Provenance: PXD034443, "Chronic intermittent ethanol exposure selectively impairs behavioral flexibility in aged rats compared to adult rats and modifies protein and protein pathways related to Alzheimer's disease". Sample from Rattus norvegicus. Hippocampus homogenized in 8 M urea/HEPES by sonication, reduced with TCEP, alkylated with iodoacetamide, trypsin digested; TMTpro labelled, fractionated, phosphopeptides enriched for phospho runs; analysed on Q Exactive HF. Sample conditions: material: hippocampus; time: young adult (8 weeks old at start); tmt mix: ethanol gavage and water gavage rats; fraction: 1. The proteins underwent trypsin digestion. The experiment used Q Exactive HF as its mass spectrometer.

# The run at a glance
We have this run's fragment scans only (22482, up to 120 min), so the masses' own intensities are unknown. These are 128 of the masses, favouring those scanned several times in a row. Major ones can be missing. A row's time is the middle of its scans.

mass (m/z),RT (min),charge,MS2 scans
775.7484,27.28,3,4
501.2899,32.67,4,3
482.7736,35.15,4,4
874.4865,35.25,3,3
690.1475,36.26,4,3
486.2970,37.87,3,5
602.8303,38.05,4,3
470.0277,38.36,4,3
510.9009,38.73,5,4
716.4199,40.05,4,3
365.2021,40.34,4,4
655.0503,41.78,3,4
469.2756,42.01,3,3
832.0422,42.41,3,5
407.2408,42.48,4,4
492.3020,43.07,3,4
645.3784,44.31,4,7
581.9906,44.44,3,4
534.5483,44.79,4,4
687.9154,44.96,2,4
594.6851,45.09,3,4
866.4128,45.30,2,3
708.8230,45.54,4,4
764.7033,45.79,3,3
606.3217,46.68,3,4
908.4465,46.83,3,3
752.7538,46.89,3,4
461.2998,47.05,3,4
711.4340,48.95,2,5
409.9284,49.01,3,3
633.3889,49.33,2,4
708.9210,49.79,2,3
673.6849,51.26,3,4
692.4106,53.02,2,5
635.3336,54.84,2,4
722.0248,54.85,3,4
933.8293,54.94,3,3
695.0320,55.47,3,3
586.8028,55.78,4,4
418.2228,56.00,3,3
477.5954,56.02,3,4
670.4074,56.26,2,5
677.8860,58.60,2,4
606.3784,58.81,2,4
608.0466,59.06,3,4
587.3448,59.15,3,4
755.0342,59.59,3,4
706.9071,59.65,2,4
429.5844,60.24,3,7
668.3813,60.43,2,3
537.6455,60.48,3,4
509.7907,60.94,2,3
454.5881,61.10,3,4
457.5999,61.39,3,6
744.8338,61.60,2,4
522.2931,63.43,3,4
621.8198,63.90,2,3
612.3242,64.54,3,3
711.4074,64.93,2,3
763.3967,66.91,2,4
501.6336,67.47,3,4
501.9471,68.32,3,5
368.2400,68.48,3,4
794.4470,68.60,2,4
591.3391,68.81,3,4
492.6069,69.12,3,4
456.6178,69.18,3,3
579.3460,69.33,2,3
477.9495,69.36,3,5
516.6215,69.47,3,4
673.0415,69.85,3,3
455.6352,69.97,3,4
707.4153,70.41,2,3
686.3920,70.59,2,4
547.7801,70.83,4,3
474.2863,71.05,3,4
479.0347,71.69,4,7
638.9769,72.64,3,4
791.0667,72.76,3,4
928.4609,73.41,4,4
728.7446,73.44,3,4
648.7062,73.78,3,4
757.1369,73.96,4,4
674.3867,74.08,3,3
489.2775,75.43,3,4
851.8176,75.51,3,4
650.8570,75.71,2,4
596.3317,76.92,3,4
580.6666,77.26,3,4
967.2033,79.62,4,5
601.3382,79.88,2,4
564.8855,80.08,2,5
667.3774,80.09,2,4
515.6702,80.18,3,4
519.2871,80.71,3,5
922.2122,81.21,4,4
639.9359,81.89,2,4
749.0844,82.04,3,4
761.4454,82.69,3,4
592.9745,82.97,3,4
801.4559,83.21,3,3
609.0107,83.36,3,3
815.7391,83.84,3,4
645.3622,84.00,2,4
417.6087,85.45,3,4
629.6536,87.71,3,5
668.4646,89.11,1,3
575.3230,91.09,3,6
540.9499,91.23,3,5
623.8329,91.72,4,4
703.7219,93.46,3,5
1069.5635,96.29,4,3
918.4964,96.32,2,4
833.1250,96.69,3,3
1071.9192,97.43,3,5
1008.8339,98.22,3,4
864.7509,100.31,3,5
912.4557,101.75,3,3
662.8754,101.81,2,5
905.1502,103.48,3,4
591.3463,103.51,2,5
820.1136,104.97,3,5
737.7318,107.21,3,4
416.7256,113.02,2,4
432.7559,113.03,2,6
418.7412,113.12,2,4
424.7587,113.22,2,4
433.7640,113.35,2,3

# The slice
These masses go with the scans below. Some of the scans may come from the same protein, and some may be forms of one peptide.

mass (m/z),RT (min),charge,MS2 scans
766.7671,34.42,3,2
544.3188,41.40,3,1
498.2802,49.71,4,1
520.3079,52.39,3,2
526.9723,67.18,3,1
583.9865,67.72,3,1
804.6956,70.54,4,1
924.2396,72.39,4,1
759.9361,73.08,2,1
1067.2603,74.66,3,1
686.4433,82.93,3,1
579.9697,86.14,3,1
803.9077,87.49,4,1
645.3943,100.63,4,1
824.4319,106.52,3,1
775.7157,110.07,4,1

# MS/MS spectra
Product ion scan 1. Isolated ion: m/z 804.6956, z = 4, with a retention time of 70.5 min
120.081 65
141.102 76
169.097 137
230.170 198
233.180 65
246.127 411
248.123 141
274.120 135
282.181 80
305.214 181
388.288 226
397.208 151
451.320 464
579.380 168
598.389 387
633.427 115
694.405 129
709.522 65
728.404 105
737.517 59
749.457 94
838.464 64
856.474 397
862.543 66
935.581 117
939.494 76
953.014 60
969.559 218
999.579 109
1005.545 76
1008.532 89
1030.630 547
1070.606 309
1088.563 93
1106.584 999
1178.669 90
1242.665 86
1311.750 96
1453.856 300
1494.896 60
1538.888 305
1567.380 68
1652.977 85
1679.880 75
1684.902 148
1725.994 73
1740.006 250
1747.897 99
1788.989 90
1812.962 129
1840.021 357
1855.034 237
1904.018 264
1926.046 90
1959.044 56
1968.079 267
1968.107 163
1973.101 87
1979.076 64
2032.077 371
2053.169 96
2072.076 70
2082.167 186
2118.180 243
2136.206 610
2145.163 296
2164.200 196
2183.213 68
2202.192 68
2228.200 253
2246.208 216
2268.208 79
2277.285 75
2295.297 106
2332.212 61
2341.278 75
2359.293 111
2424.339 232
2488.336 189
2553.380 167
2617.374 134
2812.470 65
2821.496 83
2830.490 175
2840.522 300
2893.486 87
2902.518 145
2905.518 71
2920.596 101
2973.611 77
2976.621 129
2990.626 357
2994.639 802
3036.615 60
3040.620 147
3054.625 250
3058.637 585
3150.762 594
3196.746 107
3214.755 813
Assignments: 451.32 y1 +K(tmtpro) | 598.39 y2 +F | 856.47 y4 +EE | 969.56 y5 +L | 1070.61 y6 +T | 1311.75 y8 +QI | 2332.21 y14 | 737.52 b1 +(tmtpro)-K(tmtpro) | 999.58 b3 +M(ox)D | 1242.67 b5 +QD | 953.01 b8++ +K(tmtpro)DD | 838.46 y4-H2O | 935.58 b3-CH4SO | 1178.67 b5-CH4SO | 1725.99 b7-CH4SO | 1008.53 b9-NH3++ | 2082.17 b10-CH4SO | 2183.21 b11-CH4SO | 709.52 a1 | 120.08 imm(F) | 305.21 intact tag
Suggested sequence: (tmtpro)-K(tmtpro)M(ox)DQDK(tmtpro)DDQITLEEFK(tmtpro) (90%)

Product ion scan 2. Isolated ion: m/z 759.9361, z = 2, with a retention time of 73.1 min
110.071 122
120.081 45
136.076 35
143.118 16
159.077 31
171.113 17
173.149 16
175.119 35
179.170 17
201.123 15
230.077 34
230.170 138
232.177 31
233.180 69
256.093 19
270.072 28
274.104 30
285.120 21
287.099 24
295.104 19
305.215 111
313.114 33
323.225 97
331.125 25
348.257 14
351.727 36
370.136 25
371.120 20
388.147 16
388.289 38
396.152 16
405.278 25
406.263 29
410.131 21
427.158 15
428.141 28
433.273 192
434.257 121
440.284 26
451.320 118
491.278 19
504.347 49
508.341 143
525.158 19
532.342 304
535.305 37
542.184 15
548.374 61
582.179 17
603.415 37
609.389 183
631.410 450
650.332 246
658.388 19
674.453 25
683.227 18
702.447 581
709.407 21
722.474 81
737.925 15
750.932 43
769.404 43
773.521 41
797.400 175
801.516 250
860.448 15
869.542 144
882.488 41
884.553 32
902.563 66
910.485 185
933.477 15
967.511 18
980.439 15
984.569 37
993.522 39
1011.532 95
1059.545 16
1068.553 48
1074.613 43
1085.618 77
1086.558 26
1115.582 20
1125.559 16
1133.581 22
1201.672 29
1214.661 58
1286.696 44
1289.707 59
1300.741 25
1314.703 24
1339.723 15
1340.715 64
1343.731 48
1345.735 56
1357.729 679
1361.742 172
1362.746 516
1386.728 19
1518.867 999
Assignments: 451.32 y1 +K(tmtpro) | 508.34 y2 +G | 609.39 y3 +T | 722.47 y4 +L | 869.54 y5 +F | 984.57 y6 +D | 1085.62 y7 +T | 434.26 b1 +(tmtpro)-E | 535.31 b2 +T | 650.33 b3 +D | 797.40 b4 +F | 910.49 b5 +L | 1011.53 b6 +T | 1068.55 b7 +G | 993.52 b6-H2O | 406.26 a1 | 769.40 a4 | 882.49 a5 | 750.93 precursor-H2O++ | 1518.87 precursor | 120.08 imm(F) | 305.22 intact tag
Suggested sequence: (tmtpro)-ETDFLTGK(tmtpro) (99%)

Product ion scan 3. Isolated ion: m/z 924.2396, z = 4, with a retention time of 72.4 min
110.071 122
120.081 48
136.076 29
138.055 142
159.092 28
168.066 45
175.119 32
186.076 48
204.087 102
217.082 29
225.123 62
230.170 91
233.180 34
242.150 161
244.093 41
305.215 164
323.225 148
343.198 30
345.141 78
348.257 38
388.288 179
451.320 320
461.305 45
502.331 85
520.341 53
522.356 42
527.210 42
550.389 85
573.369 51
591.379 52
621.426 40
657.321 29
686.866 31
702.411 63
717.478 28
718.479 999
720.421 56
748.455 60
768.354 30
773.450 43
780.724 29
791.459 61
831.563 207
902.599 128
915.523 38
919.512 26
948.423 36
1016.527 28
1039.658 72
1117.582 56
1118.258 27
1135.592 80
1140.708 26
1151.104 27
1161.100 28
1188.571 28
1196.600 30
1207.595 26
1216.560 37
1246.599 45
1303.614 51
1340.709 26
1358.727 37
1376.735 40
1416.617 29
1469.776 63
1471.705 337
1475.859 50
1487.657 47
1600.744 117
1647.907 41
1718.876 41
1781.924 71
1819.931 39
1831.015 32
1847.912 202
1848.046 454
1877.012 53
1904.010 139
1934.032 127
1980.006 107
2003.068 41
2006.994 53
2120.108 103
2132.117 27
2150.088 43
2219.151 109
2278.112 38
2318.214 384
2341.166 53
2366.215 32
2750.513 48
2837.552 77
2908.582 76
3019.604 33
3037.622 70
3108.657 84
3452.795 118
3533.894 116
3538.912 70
Assignments: 451.32 y1 +K(tmtpro) | 550.39 y2 +V | 621.43 y3 +A | 718.48 y4 +P | 831.56 y5 +L | 902.60 y6 +A | 1039.66 y7 +H | 1140.71 y8 +T | 1475.86 y11 +FST | 1647.91 y13 +GD | 1877.01 y15 +TQ | 1934.03 y16 +G | 2120.11 y17 +W | 2318.21 y19 +PT | 2750.51 y20 +K(tmtpro) | 2837.55 y21 +S | 2908.58 y22 +A | 3037.62 y23 +E | 3108.66 y24 +A | 3452.80 y27 +TDQ | 242.15 b2 +LQ | 343.20 b3 +T | 657.32 b6 +DQA | 1376.74 b10 | 1151.10 y19-NH3++ | 3019.60 y23-H2O | 1781.92 y28-H2O++ | 225.12 b2-NH3 | 768.35 b7-H2O | 1358.73 b10-H2O | 217.08 int. TD | 244.09 int. DQ | 345.14 int. QTD | 502.33 int. SK(tmtpro)-H2O | 520.34 int. SK(tmtpro) | 573.37 int. ASK(tmtpro)-H2O | 591.38 int. ASK(tmtpro) | 720.42 int. EASK(tmtpro) | 110.07 imm(H) | 120.08 imm(F) | 159.09 imm(W) | 305.22 intact tag
Suggested sequence: LQTDQAEASK(tmtpro)PTWGTQGDFSTTHALPAVK(tmtpro) (99%)

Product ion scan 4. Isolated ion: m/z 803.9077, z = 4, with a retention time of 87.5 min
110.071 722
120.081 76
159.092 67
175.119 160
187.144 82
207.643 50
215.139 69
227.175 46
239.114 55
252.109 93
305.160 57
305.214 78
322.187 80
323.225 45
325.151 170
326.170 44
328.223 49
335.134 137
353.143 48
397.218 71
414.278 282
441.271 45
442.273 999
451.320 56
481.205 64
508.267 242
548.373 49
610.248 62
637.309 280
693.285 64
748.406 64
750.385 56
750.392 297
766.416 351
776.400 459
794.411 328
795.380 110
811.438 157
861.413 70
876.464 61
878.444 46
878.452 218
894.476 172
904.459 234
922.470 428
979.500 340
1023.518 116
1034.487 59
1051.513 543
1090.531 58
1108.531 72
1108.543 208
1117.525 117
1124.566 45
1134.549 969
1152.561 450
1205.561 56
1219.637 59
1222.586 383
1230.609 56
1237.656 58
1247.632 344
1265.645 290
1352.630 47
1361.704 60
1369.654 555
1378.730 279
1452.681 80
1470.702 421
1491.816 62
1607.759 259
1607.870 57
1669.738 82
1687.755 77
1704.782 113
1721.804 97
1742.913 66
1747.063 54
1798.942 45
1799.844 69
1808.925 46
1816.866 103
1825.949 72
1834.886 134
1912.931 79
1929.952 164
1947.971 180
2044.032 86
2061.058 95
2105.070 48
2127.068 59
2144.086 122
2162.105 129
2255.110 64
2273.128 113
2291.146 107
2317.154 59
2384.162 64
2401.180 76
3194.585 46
Assignments: 175.12 y1 +R | 322.19 y2 +F | 508.27 y3 +W | 637.31 y4 +E | 750.39 y5 +I | 878.45 y6 +Q | 979.50 y7 +T | 1108.54 y8 +E | 1222.59 y9 +N | 1369.65 y10 +F | 1470.70 y11 +T | 1607.76 y12 +H | 1721.80 y13 +N | 861.41 y13++ | 1834.89 y14 +L | 1947.97 y15 +L | 2061.06 y16 +I | 2162.11 y17 +T | 2291.15 y18 +E | 442.27 b1 +(tmtpro)-H | 794.41 b5 | 922.47 b6 +Q | 1051.51 b7 +E | 1152.56 b8 +T | 1265.65 b9 +I | 1378.73 b10 +L | 1491.82 b11 +L | 1742.91 b13 +NH | 2105.07 b16 +TFN | 305.16 y2-NH3 | 1090.53 y8-H2O | 1205.56 y9-NH3 | 1352.63 y10-NH3 | 1452.68 y11-H2O | 795.38 y12-H2O++ | 1704.78 y13-NH3 | 1816.87 y14-H2O | 1929.95 y15-H2O | 2044.03 y16-NH3 | 2144.09 y17-H2O | 2273.13 y18-H2O | 2401.18 y19-H2O | 776.40 b5-H2O | 904.46 b6-H2O | 1034.49 b7-NH3 | 1134.55 b8-H2O | 1247.63 b9-H2O | 1361.70 b10-NH3 | 1825.95 b14-H2O | 2317.15 b18-H2O | 414.28 a1 | 766.42 a5 | 894.48 a6 | 1023.52 a7 | 1124.57 a8 | 1237.66 a9 | 187.14 int. TI-CO | 215.14 int. TI | 227.18 int. IL | 239.11 int. HT | 252.11 int. NH | 328.22 int. TIL | 353.14 int. PN(-nh3)GT | 481.21 int. PN(-nh3)GTQ | 610.25 int. PN(-nh3)GTQE | 110.07 imm(H) | 120.08 imm(F) | 159.09 imm(W) | 305.21 intact tag
Suggested sequence: (tmtpro)-HPN(-nh3)GTQETILLNHTFNETQIEWFR (60%); (tmtpro)-HPNGTQ(-nh3)ETILLNHTFNETQIEWFR (10%)
Too few site-determining ions to place the modification firmly.

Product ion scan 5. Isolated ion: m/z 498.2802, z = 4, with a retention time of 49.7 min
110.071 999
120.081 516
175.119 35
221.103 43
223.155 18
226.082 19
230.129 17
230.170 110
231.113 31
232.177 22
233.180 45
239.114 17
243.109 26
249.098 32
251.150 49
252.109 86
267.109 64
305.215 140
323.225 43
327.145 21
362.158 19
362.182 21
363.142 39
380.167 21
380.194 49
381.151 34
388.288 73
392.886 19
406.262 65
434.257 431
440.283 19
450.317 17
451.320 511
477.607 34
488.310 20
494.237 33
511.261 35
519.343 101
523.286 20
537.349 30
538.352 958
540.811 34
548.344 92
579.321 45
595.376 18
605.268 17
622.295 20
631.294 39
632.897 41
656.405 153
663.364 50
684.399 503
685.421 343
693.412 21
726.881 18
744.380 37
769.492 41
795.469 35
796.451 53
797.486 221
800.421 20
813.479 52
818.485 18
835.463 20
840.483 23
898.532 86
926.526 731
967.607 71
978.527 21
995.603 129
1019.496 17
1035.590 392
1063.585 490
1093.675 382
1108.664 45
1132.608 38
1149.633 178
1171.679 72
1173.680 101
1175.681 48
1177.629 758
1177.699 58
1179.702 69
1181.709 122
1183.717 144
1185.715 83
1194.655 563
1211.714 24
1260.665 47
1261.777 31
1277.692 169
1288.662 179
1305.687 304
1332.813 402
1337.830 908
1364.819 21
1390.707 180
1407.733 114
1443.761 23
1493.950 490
Assignments: 451.32 y1 +K(tmtpro) | 538.35 y2 +S | 685.42 y3 +F | 813.48 y4 +Q | 1443.76 y9 | 434.26 b1 +(tmtpro)-E | 684.40 b3 +LH | 797.49 b4 +L | 926.53 b5 +E | 1063.59 b6 +H | 1177.63 b7 +N | 1305.69 b8 +Q | 726.88 b9++ +F | 795.47 y4-H2O | 796.45 y4-NH3 | 523.29 b6-H2O++ | 1288.66 b8-NH3 | 406.26 a1 | 519.34 a2 | 656.41 a3 | 769.49 a4 | 898.53 a5 | 1035.59 a6 | 1149.63 a7 | 1277.69 a8 | 223.16 int. LH-CO | 239.11 int. EH-CO | 243.11 int. NQ | 249.10 int. EH-H2O | 251.15 int. LH | 252.11 int. HN | 267.11 int. EH | 362.18 int. HLE-H2O | 363.14 int. EHN-H2O | 380.17 int. HNQ | 380.19 int. HLE | 381.15 int. EHN | 494.24 int. LEHN | 110.07 imm(H) | 120.08 imm(F) | 305.22 intact tag
Suggested sequence: (tmtpro)-ELHLEHNQFSK(tmtpro) (99%)

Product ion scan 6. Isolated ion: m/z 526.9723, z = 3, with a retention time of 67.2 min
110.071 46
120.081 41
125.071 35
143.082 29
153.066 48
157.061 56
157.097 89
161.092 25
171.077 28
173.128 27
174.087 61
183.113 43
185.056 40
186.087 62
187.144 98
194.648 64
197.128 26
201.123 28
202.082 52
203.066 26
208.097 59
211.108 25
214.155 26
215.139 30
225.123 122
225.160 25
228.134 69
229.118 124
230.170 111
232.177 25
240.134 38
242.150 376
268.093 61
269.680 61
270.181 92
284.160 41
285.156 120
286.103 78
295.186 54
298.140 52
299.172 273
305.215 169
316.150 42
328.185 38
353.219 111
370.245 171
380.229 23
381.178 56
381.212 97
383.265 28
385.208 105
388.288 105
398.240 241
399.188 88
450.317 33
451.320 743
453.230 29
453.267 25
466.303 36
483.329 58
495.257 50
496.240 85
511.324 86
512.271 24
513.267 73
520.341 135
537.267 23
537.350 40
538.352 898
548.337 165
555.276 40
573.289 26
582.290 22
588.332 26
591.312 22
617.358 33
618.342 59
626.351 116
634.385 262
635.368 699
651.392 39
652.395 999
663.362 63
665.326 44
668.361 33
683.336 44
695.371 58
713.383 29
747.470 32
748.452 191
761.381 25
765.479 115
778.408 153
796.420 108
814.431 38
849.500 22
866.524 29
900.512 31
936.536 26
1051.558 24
Assignments: 451.32 y1 +K(tmtpro) | 538.35 y2 +S | 269.68 y2++ | 652.40 y3 +N | 765.48 y4 +L | 866.52 y5 +T | 242.15 b2 +LQ | 299.17 b3 +G | 398.24 b4 +V | 511.32 b5 +L | 626.35 b6 +D | 713.38 b7 +S | 814.43 b8 +T | 520.34 y2-H2O | 634.39 y3-H2O | 635.37 y3-NH3 | 747.47 y4-H2O | 748.45 y4-NH3 | 849.50 y5-NH3 | 936.54 y6-NH3 | 1051.56 y7-NH3 | 225.12 b2-NH3 | 380.23 b4-H2O | 381.21 b4-NH3 | 695.37 b7-H2O | 796.42 b8-H2O | 214.16 a2 | 370.25 a4 | 483.33 a5 | 157.10 int. GV | 174.09 int. NS-CO | 185.06 int. DS-H2O | 186.09 int. QG | 187.14 int. TL-CO | 197.13 int. TL-H2O | 201.12 int. LD-CO | 202.08 int. NS | 203.07 int. DS | 215.14 int. TL | 228.13 int. LN | 229.12 int. LD | 270.18 int. GVL | 285.16 int. QGV | 298.14 int. LDS-H2O | 316.15 int. LDS | 328.19 int. VLD | 385.21 int. GVLD | 305.22 intact tag
Suggested sequence: LQGVLDSTLNSK(tmtpro) (99%)

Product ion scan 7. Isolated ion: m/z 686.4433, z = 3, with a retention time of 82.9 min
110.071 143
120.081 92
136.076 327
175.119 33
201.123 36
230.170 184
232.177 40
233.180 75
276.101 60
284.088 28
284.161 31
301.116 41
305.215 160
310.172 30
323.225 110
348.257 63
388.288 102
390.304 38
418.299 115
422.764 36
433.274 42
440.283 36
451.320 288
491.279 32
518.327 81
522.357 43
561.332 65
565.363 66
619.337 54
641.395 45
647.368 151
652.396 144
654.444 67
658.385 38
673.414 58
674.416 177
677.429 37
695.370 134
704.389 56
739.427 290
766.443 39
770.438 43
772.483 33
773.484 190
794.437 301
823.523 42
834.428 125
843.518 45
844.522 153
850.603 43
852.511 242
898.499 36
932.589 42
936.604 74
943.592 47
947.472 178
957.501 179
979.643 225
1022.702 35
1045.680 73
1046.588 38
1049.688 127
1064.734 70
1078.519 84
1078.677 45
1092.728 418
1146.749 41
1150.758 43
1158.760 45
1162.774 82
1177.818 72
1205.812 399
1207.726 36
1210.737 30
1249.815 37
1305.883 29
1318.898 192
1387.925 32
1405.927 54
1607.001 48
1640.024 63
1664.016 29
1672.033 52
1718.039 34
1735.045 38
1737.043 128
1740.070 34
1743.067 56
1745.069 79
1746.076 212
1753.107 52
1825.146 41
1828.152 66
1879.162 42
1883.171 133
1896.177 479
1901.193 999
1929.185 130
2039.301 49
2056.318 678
Assignments: 451.32 y1 +K(tmtpro) | 565.36 y2 +N | 652.40 y3 +S | 739.43 y4 +S | 852.51 y5 +L | 1078.68 y7 +LI | 1207.73 y8 +E | 1640.02 y9 +K(tmtpro) | 418.30 b1 +(tmtpro)-L | 850.60 b2 +K(tmtpro) | 979.64 b3 +E | 1092.73 b4 +L | 1205.81 b5 +I | 1318.90 b6 +L | 1405.93 b7 +S | 1607.00 b9 +SN | 1387.93 b7-H2O | 390.30 a1 | 1064.73 a4 | 1177.82 a5 | 305.22 intact tag
Suggested sequence: (tmtpro)-LK(tmtpro)ELILSSNK(tmtpro) (99%)

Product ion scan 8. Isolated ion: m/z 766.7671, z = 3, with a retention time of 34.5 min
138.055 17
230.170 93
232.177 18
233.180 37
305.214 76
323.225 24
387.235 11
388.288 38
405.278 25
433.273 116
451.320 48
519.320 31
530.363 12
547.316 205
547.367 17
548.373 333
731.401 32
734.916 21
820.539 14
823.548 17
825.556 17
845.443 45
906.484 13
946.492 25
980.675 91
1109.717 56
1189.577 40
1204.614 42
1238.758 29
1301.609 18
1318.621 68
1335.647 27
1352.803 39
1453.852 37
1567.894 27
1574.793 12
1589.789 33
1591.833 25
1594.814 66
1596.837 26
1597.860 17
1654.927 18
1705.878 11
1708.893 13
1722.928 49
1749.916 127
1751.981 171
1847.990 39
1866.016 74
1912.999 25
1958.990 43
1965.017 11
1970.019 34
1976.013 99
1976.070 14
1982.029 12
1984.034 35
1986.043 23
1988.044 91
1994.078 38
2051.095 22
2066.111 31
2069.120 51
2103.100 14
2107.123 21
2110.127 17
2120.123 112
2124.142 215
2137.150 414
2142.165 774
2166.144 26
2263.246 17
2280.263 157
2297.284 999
Assignments: 451.32 y1 +K(tmtpro) | 548.37 y2 +P | 980.68 y3 +K(tmtpro) | 1109.72 y4 +E | 1238.76 y5 +E | 1352.80 y6 +N | 1453.85 y7 +T | 1567.89 y8 +N | 1654.93 y9 +S | 1751.98 y10 +P | 1866.02 y11 +N | 433.27 b1 +(tmtpro)-Q | 547.32 b2 +N | 731.40 b4 +PS | 845.44 b5 +N | 946.49 b6 +T | 1189.58 b8 +NE | 1318.62 b9 +E | 1847.99 b11 +K(tmtpro)P | 530.36 y2-H2O | 405.28 a1 | 519.32 a2 | 305.21 intact tag
Suggested sequence: (tmtpro)-QNPSNTNEEK(tmtpro)PK(tmtpro) (99%)

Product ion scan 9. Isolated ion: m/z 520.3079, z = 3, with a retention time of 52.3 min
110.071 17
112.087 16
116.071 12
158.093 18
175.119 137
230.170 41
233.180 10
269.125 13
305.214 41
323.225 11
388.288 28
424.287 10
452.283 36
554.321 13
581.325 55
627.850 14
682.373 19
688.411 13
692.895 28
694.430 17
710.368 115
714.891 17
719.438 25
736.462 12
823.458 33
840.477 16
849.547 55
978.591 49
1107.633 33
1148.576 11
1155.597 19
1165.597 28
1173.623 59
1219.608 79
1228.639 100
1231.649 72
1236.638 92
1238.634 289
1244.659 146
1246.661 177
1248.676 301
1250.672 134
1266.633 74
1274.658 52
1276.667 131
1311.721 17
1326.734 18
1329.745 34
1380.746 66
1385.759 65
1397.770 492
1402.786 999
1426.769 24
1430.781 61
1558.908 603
Assignments: 175.12 y1 +R | 736.46 y3 +K(tmtpro)E | 849.55 y4 +I | 978.59 y5 +E | 1107.63 y6 +E | 554.32 y6++ | 452.28 b1 +(tmtpro)-F | 581.33 b2 +E | 710.37 b3 +E | 823.46 b4 +I | 692.90 b6++ +K(tmtpro)E | 158.09 y1-NH3 | 719.44 y3-NH3 | 424.29 a1 | 682.37 a3 | 1558.91 precursor | 112.09 imm(R-NH3) | 305.21 intact tag
Suggested sequence: (tmtpro)-FEEIK(tmtpro)ER (90%)

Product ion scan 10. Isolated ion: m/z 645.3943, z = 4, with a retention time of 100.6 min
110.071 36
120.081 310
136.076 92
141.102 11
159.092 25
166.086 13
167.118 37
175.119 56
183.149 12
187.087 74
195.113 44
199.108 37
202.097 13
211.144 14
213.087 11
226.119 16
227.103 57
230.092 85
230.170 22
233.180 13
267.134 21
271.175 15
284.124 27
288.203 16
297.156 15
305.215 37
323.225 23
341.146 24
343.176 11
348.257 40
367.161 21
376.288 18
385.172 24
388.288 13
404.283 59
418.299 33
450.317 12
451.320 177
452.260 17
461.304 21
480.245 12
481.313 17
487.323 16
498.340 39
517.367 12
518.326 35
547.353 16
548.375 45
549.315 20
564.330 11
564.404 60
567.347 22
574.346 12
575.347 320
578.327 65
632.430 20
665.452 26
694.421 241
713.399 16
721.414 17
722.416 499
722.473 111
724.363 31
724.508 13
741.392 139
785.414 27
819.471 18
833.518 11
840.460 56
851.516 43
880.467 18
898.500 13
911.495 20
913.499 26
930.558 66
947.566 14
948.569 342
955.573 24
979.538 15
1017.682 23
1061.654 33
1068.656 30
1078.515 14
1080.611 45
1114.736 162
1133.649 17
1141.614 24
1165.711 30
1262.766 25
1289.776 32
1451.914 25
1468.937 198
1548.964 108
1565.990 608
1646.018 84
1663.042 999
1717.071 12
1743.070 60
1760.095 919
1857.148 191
Assignments: 175.12 y1 +R | 288.20 y2 +L | 498.34 y4 +PL | 724.51 y6 +LL | 1017.68 y9 +PPV | 1114.74 y10 +P | 1468.94 y13 +PTR | 1565.99 y14 +P | 1663.04 y15 +P | 1760.10 y16 +P | 1857.15 y17 +P | 404.28 b1 +(tmtpro)-V | 461.30 b2 +G | 518.33 b3 +G | 575.35 b4 +G | 722.42 b5 +F | 819.47 b6 +P | 271.18 y2-NH3 | 481.31 y4-NH3 | 1451.91 y13-NH3 | 1548.96 y14-NH3 | 1646.02 y15-NH3 | 1743.07 y16-NH3 | 376.29 a1 | 547.35 a4 | 694.42 a5 | 1289.78 precursor++ | 167.12 int. PP-CO | 183.15 int. LP-CO | 195.11 int. PP | 199.11 int. PT | 211.14 int. LP | 452.26 int. PPTR | 549.32 int. PPPTR | 120.08 imm(F) | 305.22 intact tag
Suggested sequence: (tmtpro)-VGGGFPPPPPTRPPPVLLPLLR (99%)

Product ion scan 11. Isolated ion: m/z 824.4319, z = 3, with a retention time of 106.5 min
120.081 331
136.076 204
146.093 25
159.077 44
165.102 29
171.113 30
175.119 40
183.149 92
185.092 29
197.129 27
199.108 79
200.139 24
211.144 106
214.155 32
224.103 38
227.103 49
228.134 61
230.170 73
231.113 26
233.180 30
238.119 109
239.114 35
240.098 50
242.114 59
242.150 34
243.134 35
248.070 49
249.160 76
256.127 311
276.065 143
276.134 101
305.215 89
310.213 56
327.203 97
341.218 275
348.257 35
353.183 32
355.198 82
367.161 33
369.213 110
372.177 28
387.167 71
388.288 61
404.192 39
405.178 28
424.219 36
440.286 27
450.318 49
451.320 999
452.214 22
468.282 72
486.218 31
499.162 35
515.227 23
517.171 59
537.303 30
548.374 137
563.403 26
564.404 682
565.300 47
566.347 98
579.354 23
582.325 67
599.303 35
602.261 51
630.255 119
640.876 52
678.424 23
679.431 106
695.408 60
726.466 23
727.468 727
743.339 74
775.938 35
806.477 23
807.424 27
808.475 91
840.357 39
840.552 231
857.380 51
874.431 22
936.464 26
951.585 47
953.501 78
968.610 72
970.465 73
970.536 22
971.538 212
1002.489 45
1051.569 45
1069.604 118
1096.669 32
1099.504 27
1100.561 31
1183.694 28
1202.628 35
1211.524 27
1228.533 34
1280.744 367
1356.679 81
Assignments: 451.32 y1 +K(tmtpro) | 564.40 y2 +I | 727.47 y3 +Y | 840.55 y4 +L | 968.61 y5 +Q | 1096.67 y6 +Q | 276.07 b2 +DC(cam) | 517.17 b5 +PSG | 630.26 b6 +I | 743.34 b7 +L | 857.38 b8 +N | 970.47 b9 +L | 1099.50 b10 +E | 951.59 y5-NH3 | 499.16 b5-H2O | 840.36 b8-NH3 | 1211.52 b11-NH3 | 248.07 a2 | 602.26 a6 | 171.11 int. GI | 185.09 int. PS | 200.14 int. LN-CO | 214.16 int. QL-CO | 224.10 int. PSG-H2O | 228.13 int. LN | 242.11 int. PSG | 242.15 int. QL | 243.13 int. LE | 276.13 int. FQ | 341.22 int. ILN | 355.20 int. PSGI | 372.18 int. LEE | 387.17 int. EFQ-H2O | 404.19 int. FQQ | 405.18 int. EFQ | 468.28 int. PSGIL | 486.22 int. NLEE | 582.33 int. PSGILN | 120.08 imm(F) | 136.08 imm(Y) | 305.22 intact tag
Suggested sequence: DC(cam)PSGILNLEEFQQLYIK(tmtpro) (99%)

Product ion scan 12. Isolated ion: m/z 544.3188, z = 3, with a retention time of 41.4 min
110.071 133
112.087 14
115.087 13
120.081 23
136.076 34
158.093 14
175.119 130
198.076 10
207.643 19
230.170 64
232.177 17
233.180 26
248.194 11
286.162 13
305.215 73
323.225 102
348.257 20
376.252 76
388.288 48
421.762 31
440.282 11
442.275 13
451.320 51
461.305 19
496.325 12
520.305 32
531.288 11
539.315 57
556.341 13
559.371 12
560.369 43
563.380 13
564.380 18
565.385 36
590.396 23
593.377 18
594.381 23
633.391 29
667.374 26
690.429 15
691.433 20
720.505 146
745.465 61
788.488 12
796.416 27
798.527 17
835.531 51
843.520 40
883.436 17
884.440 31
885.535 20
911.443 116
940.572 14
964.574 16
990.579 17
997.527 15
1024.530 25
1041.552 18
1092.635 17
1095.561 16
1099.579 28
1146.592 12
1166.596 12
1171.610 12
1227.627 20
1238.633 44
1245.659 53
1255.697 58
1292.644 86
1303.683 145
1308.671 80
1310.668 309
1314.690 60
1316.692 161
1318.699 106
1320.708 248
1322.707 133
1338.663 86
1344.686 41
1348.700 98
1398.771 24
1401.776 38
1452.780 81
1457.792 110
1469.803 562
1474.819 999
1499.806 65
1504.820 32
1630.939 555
Assignments: 175.12 y1 +R | 720.51 y3 +LK(tmtpro) | 835.53 y4 +D | 964.57 y5 +E | 1092.64 y6 +Q | 1255.70 y7 +Y | 376.25 b1 +(tmtpro)-A | 539.32 b2 +Y | 667.37 b3 +Q | 796.42 b4 +E | 911.44 b5 +D | 1024.53 b6 +L | 158.09 y1-NH3 | 590.40 y2-NH3 | 348.26 a1 | 1630.94 precursor | 112.09 imm(R-NH3) | 136.08 imm(Y) | 305.22 intact tag
Suggested sequence: (tmtpro)-AYQEDLK(tmtpro)R (90%)

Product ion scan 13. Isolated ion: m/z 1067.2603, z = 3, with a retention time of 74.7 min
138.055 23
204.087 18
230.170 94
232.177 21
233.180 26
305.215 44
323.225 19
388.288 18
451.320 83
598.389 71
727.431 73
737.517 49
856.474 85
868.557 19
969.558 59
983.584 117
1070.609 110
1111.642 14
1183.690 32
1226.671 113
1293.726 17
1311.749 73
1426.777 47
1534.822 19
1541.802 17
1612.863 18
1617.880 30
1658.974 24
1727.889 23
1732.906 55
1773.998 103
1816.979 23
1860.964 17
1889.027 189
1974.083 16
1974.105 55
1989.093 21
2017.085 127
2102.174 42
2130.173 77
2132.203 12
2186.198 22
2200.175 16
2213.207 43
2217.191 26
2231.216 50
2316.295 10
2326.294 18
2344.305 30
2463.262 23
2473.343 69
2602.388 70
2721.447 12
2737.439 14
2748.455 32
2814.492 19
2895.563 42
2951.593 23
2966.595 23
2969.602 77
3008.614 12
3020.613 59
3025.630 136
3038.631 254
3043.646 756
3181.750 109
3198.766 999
Relative to scan 1, the neutral mass is about 15.99 Da lighter. Recurring here: scan 1's b1, y1, y2, y4, y5, y6 and y8. Moved by the same mass: scan 1's b3 to 983.58, b5 to 1226.67.
Assignments: 451.32 y1 +K(tmtpro) | 598.39 y2 +F | 727.43 y3 +E | 856.47 y4 +E | 969.56 y5 +L | 1070.61 y6 +T | 1183.69 y7 +I | 1311.75 y8 +Q | 1426.78 y9 +D | 1541.80 y10 +D | 1974.11 y11 +K(tmtpro) | 2217.19 y13 +QD | 2463.26 y15 +MD | 737.52 b1 +(tmtpro)-K(tmtpro) | 868.56 b2 +M | 983.58 b3 +D | 1111.64 b4 +Q | 1226.67 b5 +D | 1658.97 b6 +K(tmtpro) | 1774.00 b7 +D | 1889.03 b8 +D | 2017.09 b9 +Q | 2130.17 b10 +I | 2231.22 b11 +T | 2344.31 b12 +L | 2473.34 b13 +E | 2602.39 b14 +E | 2200.18 y13-NH3 | 2213.21 b11-H2O | 2326.29 b12-H2O | 1989.09 a9 | 2102.17 a10 | 2316.30 a12 | 305.22 intact tag
Suggested sequence: (tmtpro)-K(tmtpro)MDQDK(tmtpro)DDQITLEEFK(tmtpro) (99%)

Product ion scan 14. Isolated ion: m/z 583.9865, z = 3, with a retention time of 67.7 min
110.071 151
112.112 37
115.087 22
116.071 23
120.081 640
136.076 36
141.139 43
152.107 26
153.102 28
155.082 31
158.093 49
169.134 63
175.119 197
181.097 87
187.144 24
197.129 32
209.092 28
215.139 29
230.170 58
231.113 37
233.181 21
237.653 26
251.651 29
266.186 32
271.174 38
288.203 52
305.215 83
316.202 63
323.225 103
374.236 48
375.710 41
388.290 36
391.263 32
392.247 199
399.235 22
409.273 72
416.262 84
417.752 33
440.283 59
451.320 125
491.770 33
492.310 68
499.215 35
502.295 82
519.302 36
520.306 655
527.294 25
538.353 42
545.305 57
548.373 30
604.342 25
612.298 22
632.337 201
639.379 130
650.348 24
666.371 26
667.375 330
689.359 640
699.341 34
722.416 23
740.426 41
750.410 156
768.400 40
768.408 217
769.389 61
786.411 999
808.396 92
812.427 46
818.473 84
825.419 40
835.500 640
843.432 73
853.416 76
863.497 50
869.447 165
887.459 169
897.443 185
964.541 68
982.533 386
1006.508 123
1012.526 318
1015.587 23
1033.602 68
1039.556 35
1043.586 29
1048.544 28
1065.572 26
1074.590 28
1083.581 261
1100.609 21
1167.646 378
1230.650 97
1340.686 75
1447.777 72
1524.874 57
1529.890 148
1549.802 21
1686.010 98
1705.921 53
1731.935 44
Assignments: 175.12 y1 +R | 288.20 y2 +I | 416.26 y3 +Q | 545.31 y4 +E | 632.34 y5 +S | 689.36 y6 +G | 786.41 y7 +P | 869.45 y8 +T(-h2o) | 982.53 y9 +I | 491.77 y9++ | 1083.58 y10 +T | 1230.65 y11 +F | 392.25 b1 +(tmtpro)-S | 520.31 b2 +Q | 667.38 b3 +F | 964.54 b6 +TIT(-h2o) | 158.09 y1-NH3 | 271.17 y2-NH3 | 399.24 y3-NH3 | 527.29 y4-H2O | 768.40 y7-H2O | 769.39 y7-NH3 | 1065.57 y10-H2O | 1340.69 y12-H2O | 502.30 b2-H2O | 650.35 b3-NH3 | 750.41 b4-H2O | 863.50 b5-H2O | 1043.59 b7-H2O | 1100.61 b8-H2O | 492.31 a2 | 639.38 a3 | 153.10 int. T(-h2o)P-CO | 155.08 int. PG | 169.13 int. IT(-h2o)-CO | 181.10 int. T(-h2o)P | 187.14 int. TI-CO | 197.13 int. IT(-h2o) | 215.14 int. TI | 499.22 int. PGSEQ | 612.30 int. PGSEQI | 120.08 imm(F) | 305.22 intact tag
Suggested sequence: (tmtpro)-SQFTIT(-h2o)PGSEQIR (65%); (tmtpro)-SQFT(-h2o)ITPGSEQIR (15%)
Too few site-determining ions to place the modification firmly.

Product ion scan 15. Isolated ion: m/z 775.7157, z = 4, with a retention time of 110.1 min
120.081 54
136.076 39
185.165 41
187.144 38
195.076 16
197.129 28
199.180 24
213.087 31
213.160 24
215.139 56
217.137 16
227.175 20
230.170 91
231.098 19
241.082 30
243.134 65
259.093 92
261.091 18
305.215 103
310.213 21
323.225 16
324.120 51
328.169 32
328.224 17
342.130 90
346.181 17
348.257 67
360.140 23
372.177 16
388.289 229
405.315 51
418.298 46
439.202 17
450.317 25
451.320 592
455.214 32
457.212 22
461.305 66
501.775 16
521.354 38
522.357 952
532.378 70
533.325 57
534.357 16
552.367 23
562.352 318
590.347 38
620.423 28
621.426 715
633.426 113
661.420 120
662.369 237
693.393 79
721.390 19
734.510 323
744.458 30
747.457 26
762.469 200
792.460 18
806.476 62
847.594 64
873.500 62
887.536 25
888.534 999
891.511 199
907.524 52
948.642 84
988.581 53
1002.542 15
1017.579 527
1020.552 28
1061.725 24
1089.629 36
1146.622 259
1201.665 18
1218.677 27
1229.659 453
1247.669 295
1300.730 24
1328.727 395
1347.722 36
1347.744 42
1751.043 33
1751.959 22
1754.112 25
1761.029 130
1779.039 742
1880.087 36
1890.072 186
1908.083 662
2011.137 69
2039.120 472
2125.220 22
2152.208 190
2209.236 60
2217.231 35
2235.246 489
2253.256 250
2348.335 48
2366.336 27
Assignments: 451.32 y1 +K(tmtpro) | 522.36 y2 +A | 621.43 y3 +V | 734.51 y4 +L | 847.59 y5 +L | 948.64 y6 +T | 1061.73 y7 +I | 1754.11 y10 +K(tmtpro)EM | 418.30 b1 +(tmtpro)-I | 533.33 b2 +D | 662.37 b3 +E | 888.53 b5 +LI | 1017.58 b6 +E | 1146.62 b7 +E | 1247.67 b8 +T | 1779.04 b10 +VK(tmtpro) | 1908.08 b11 +E | 2039.12 b12 +M | 2152.21 b13 +I | 2253.26 b14 +T | 2366.34 b15 +L | 1229.66 b8-H2O | 1328.73 b9-H2O | 1761.03 b10-H2O | 1890.07 b11-H2O | 2235.25 b14-H2O | 2348.34 b15-H2O | 1751.04 a10 | 1880.09 a11 | 2011.14 a12 | 185.17 int. LV-CO | 187.14 int. IT-CO | 197.13 int. IT-H2O | 199.18 int. LI-CO | 213.09 int. ET-H2O | 213.16 int. LV | 215.14 int. IT | 227.18 int. LI | 231.10 int. ET | 241.08 int. EE-H2O | 243.13 int. EL | 259.09 int. EE | 261.09 int. EM | 310.21 int. ITL-H2O | 328.17 int. MIT-H2O | 328.22 int. ITL | 342.13 int. EET-H2O | 346.18 int. MIT | 360.14 int. EET | 372.18 int. IEE | 532.38 int. VK(tmtpro) | 534.36 int. K(tmtpro)E-CO | 562.35 int. K(tmtpro)E | 633.43 int. TVK(tmtpro) | 661.42 int. VK(tmtpro)E | 693.39 int. K(tmtpro)EM | 762.47 int. ETVK(tmtpro) | 792.46 int. VK(tmtpro)EM | 806.48 int. K(tmtpro)EMI | 305.22 intact tag
Suggested sequence: (tmtpro)-IDELIEETVK(tmtpro)EMITLLVAK(tmtpro) (99%)

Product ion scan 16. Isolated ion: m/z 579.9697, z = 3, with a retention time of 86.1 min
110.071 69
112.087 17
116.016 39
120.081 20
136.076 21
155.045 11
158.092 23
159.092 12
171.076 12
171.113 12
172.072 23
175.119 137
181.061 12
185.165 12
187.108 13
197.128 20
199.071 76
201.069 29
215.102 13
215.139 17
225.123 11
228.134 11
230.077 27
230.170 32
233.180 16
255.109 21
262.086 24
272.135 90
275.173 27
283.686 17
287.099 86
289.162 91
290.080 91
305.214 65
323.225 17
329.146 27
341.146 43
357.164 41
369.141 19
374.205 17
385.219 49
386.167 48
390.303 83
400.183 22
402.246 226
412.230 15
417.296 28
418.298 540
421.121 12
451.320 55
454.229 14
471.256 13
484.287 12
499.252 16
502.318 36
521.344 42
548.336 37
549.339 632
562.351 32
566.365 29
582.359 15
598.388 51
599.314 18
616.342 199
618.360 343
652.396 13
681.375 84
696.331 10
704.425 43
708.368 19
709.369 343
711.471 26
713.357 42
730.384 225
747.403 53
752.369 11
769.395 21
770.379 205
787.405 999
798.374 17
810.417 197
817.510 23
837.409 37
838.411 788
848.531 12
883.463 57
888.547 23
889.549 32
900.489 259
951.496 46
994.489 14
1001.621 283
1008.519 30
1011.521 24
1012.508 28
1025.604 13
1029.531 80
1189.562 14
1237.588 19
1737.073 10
Assignments: 175.12 y1 +R | 289.16 y2 +N | 402.25 y3 +I | 616.34 y5 +DV | 730.38 y6 +N | 787.41 y7 +G | 900.49 y8 +L | 1029.53 y9 +E | 1189.56 y10 +C(cam) | 418.30 b1 +(tmtpro)-L | 549.34 b2 +M | 709.37 b3 +C(cam) | 838.41 b4 +E | 951.50 b5 +L | 1008.52 b6 +G | 1237.59 b8 +ND | 158.09 y1-NH3 | 272.14 y2-NH3 | 385.22 y3-NH3 | 484.29 y4-NH3 | 599.31 y5-NH3 | 713.36 y6-NH3 | 769.40 y7-H2O | 770.38 y7-NH3 | 883.46 y8-NH3 | 1011.52 y9-H2O | 1012.51 y9-NH3 | 390.30 a1 | 521.34 a2 | 681.38 a3 | 810.42 a4 | 171.11 int. LG | 172.07 int. GN | 187.11 int. DV-CO | 215.10 int. DV | 228.13 int. IN | 230.08 int. ND | 262.09 int. C(cam)E-CO | 287.10 int. GND | 290.08 int. C(cam)E | 329.15 int. NDV | 386.17 int. GNDV | 400.18 int. LGND | 421.12 int. MC(cam)E | 112.09 imm(R-NH3) | 305.21 intact tag
Suggested sequence: (tmtpro)-LMC(cam)ELGNDVINR (99%)
Probable co-eluting peptide: (tmtpro)-ALTGGIAHLFK(tmtpro), charge 3, m/z 579.36; its peaks: 451.32 y1 | 598.39 y2 | 704.43 b5 | 711.47 y3 | 817.51 b6 | 848.53 y4 | 888.55 b7 | 1025.60 b8

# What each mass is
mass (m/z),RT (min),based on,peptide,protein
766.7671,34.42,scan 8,(tmtpro)-QNPSNTNEEK(tmtpro)PK(tmtpro),Wbp4
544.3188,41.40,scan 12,(tmtpro)-AYQEDLK(tmtpro)R,Wbp4
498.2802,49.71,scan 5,(tmtpro)-ELHLEHNQFSK(tmtpro),Lrrtm4 (or a close relative)
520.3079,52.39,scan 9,(tmtpro)-FEEIK(tmtpro)ER,Cadps
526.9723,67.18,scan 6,LQGVLDSTLNSK(tmtpro),Cadps
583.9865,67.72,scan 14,(tmtpro)-SQFTIT(-h2o)PGSEQIR (uncertain),"Aco2, if the peptide is right"
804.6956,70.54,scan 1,(tmtpro)-K(tmtpro)M(ox)DQDK(tmtpro)DDQITLEEFK(tmtpro),Hpcal4
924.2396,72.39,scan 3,LQTDQAEASK(tmtpro)PTWGTQGDFSTTHALPAVK(tmtpro),Cadps
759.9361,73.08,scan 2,(tmtpro)-ETDFLTGK(tmtpro),Aco2
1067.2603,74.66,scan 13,(tmtpro)-K(tmtpro)MDQDK(tmtpro)DDQITLEEFK(tmtpro),Hpcal4
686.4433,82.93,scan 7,(tmtpro)-LK(tmtpro)ELILSSNK(tmtpro),Lrrtm4 (or a close relative)
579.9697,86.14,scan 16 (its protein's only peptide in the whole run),(tmtpro)-LMC(cam)ELGNDVINR,Acap2 (rests on one peptide)
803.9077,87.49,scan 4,(tmtpro)-HPN(-nh3)GTQETILLNHTFNETQIEWFR (uncertain),"Aco2, if the peptide is right"
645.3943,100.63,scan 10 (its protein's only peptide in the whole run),(tmtpro)-VGGGFPPPPPTRPPPVLLPLLR,Lmtk3 (rests on one peptide)
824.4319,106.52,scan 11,DC(cam)PSGILNLEEFQQLYIK(tmtpro),Hpcal4
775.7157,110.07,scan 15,(tmtpro)-IDELIEETVK(tmtpro)EMITLLVAK(tmtpro),Cadps

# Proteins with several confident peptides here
- Scans 1, 11 and 13: 2 peptides of Hippocalcin-like protein 4 (Hpcal4, P35332). These scans cover residues 37-54 and 157-172 of its 191 residues.
- Scans 3, 6, 9 and 15: 4 peptides of Calcium-dependent secretion activator 1 (Cadps, Q62717). These scans cover residues 429-457, 777-783, 1102-1120 and 1238-1249 of its 1289 residues.
- Scans 5 and 7: 2 peptides of Leucine-rich repeat transmembrane neuronal protein 4 (Lrrtm4, B4F7C5). These scans cover residues 111-120 and 209-219 of its 590 residues. Each could also come from a close relative.
- Scans 8 and 12: 2 peptides of WW domain-binding protein 4 (Wbp4, Q5HZF2). These scans cover residues 75-82 and 273-284 of its 374 residues.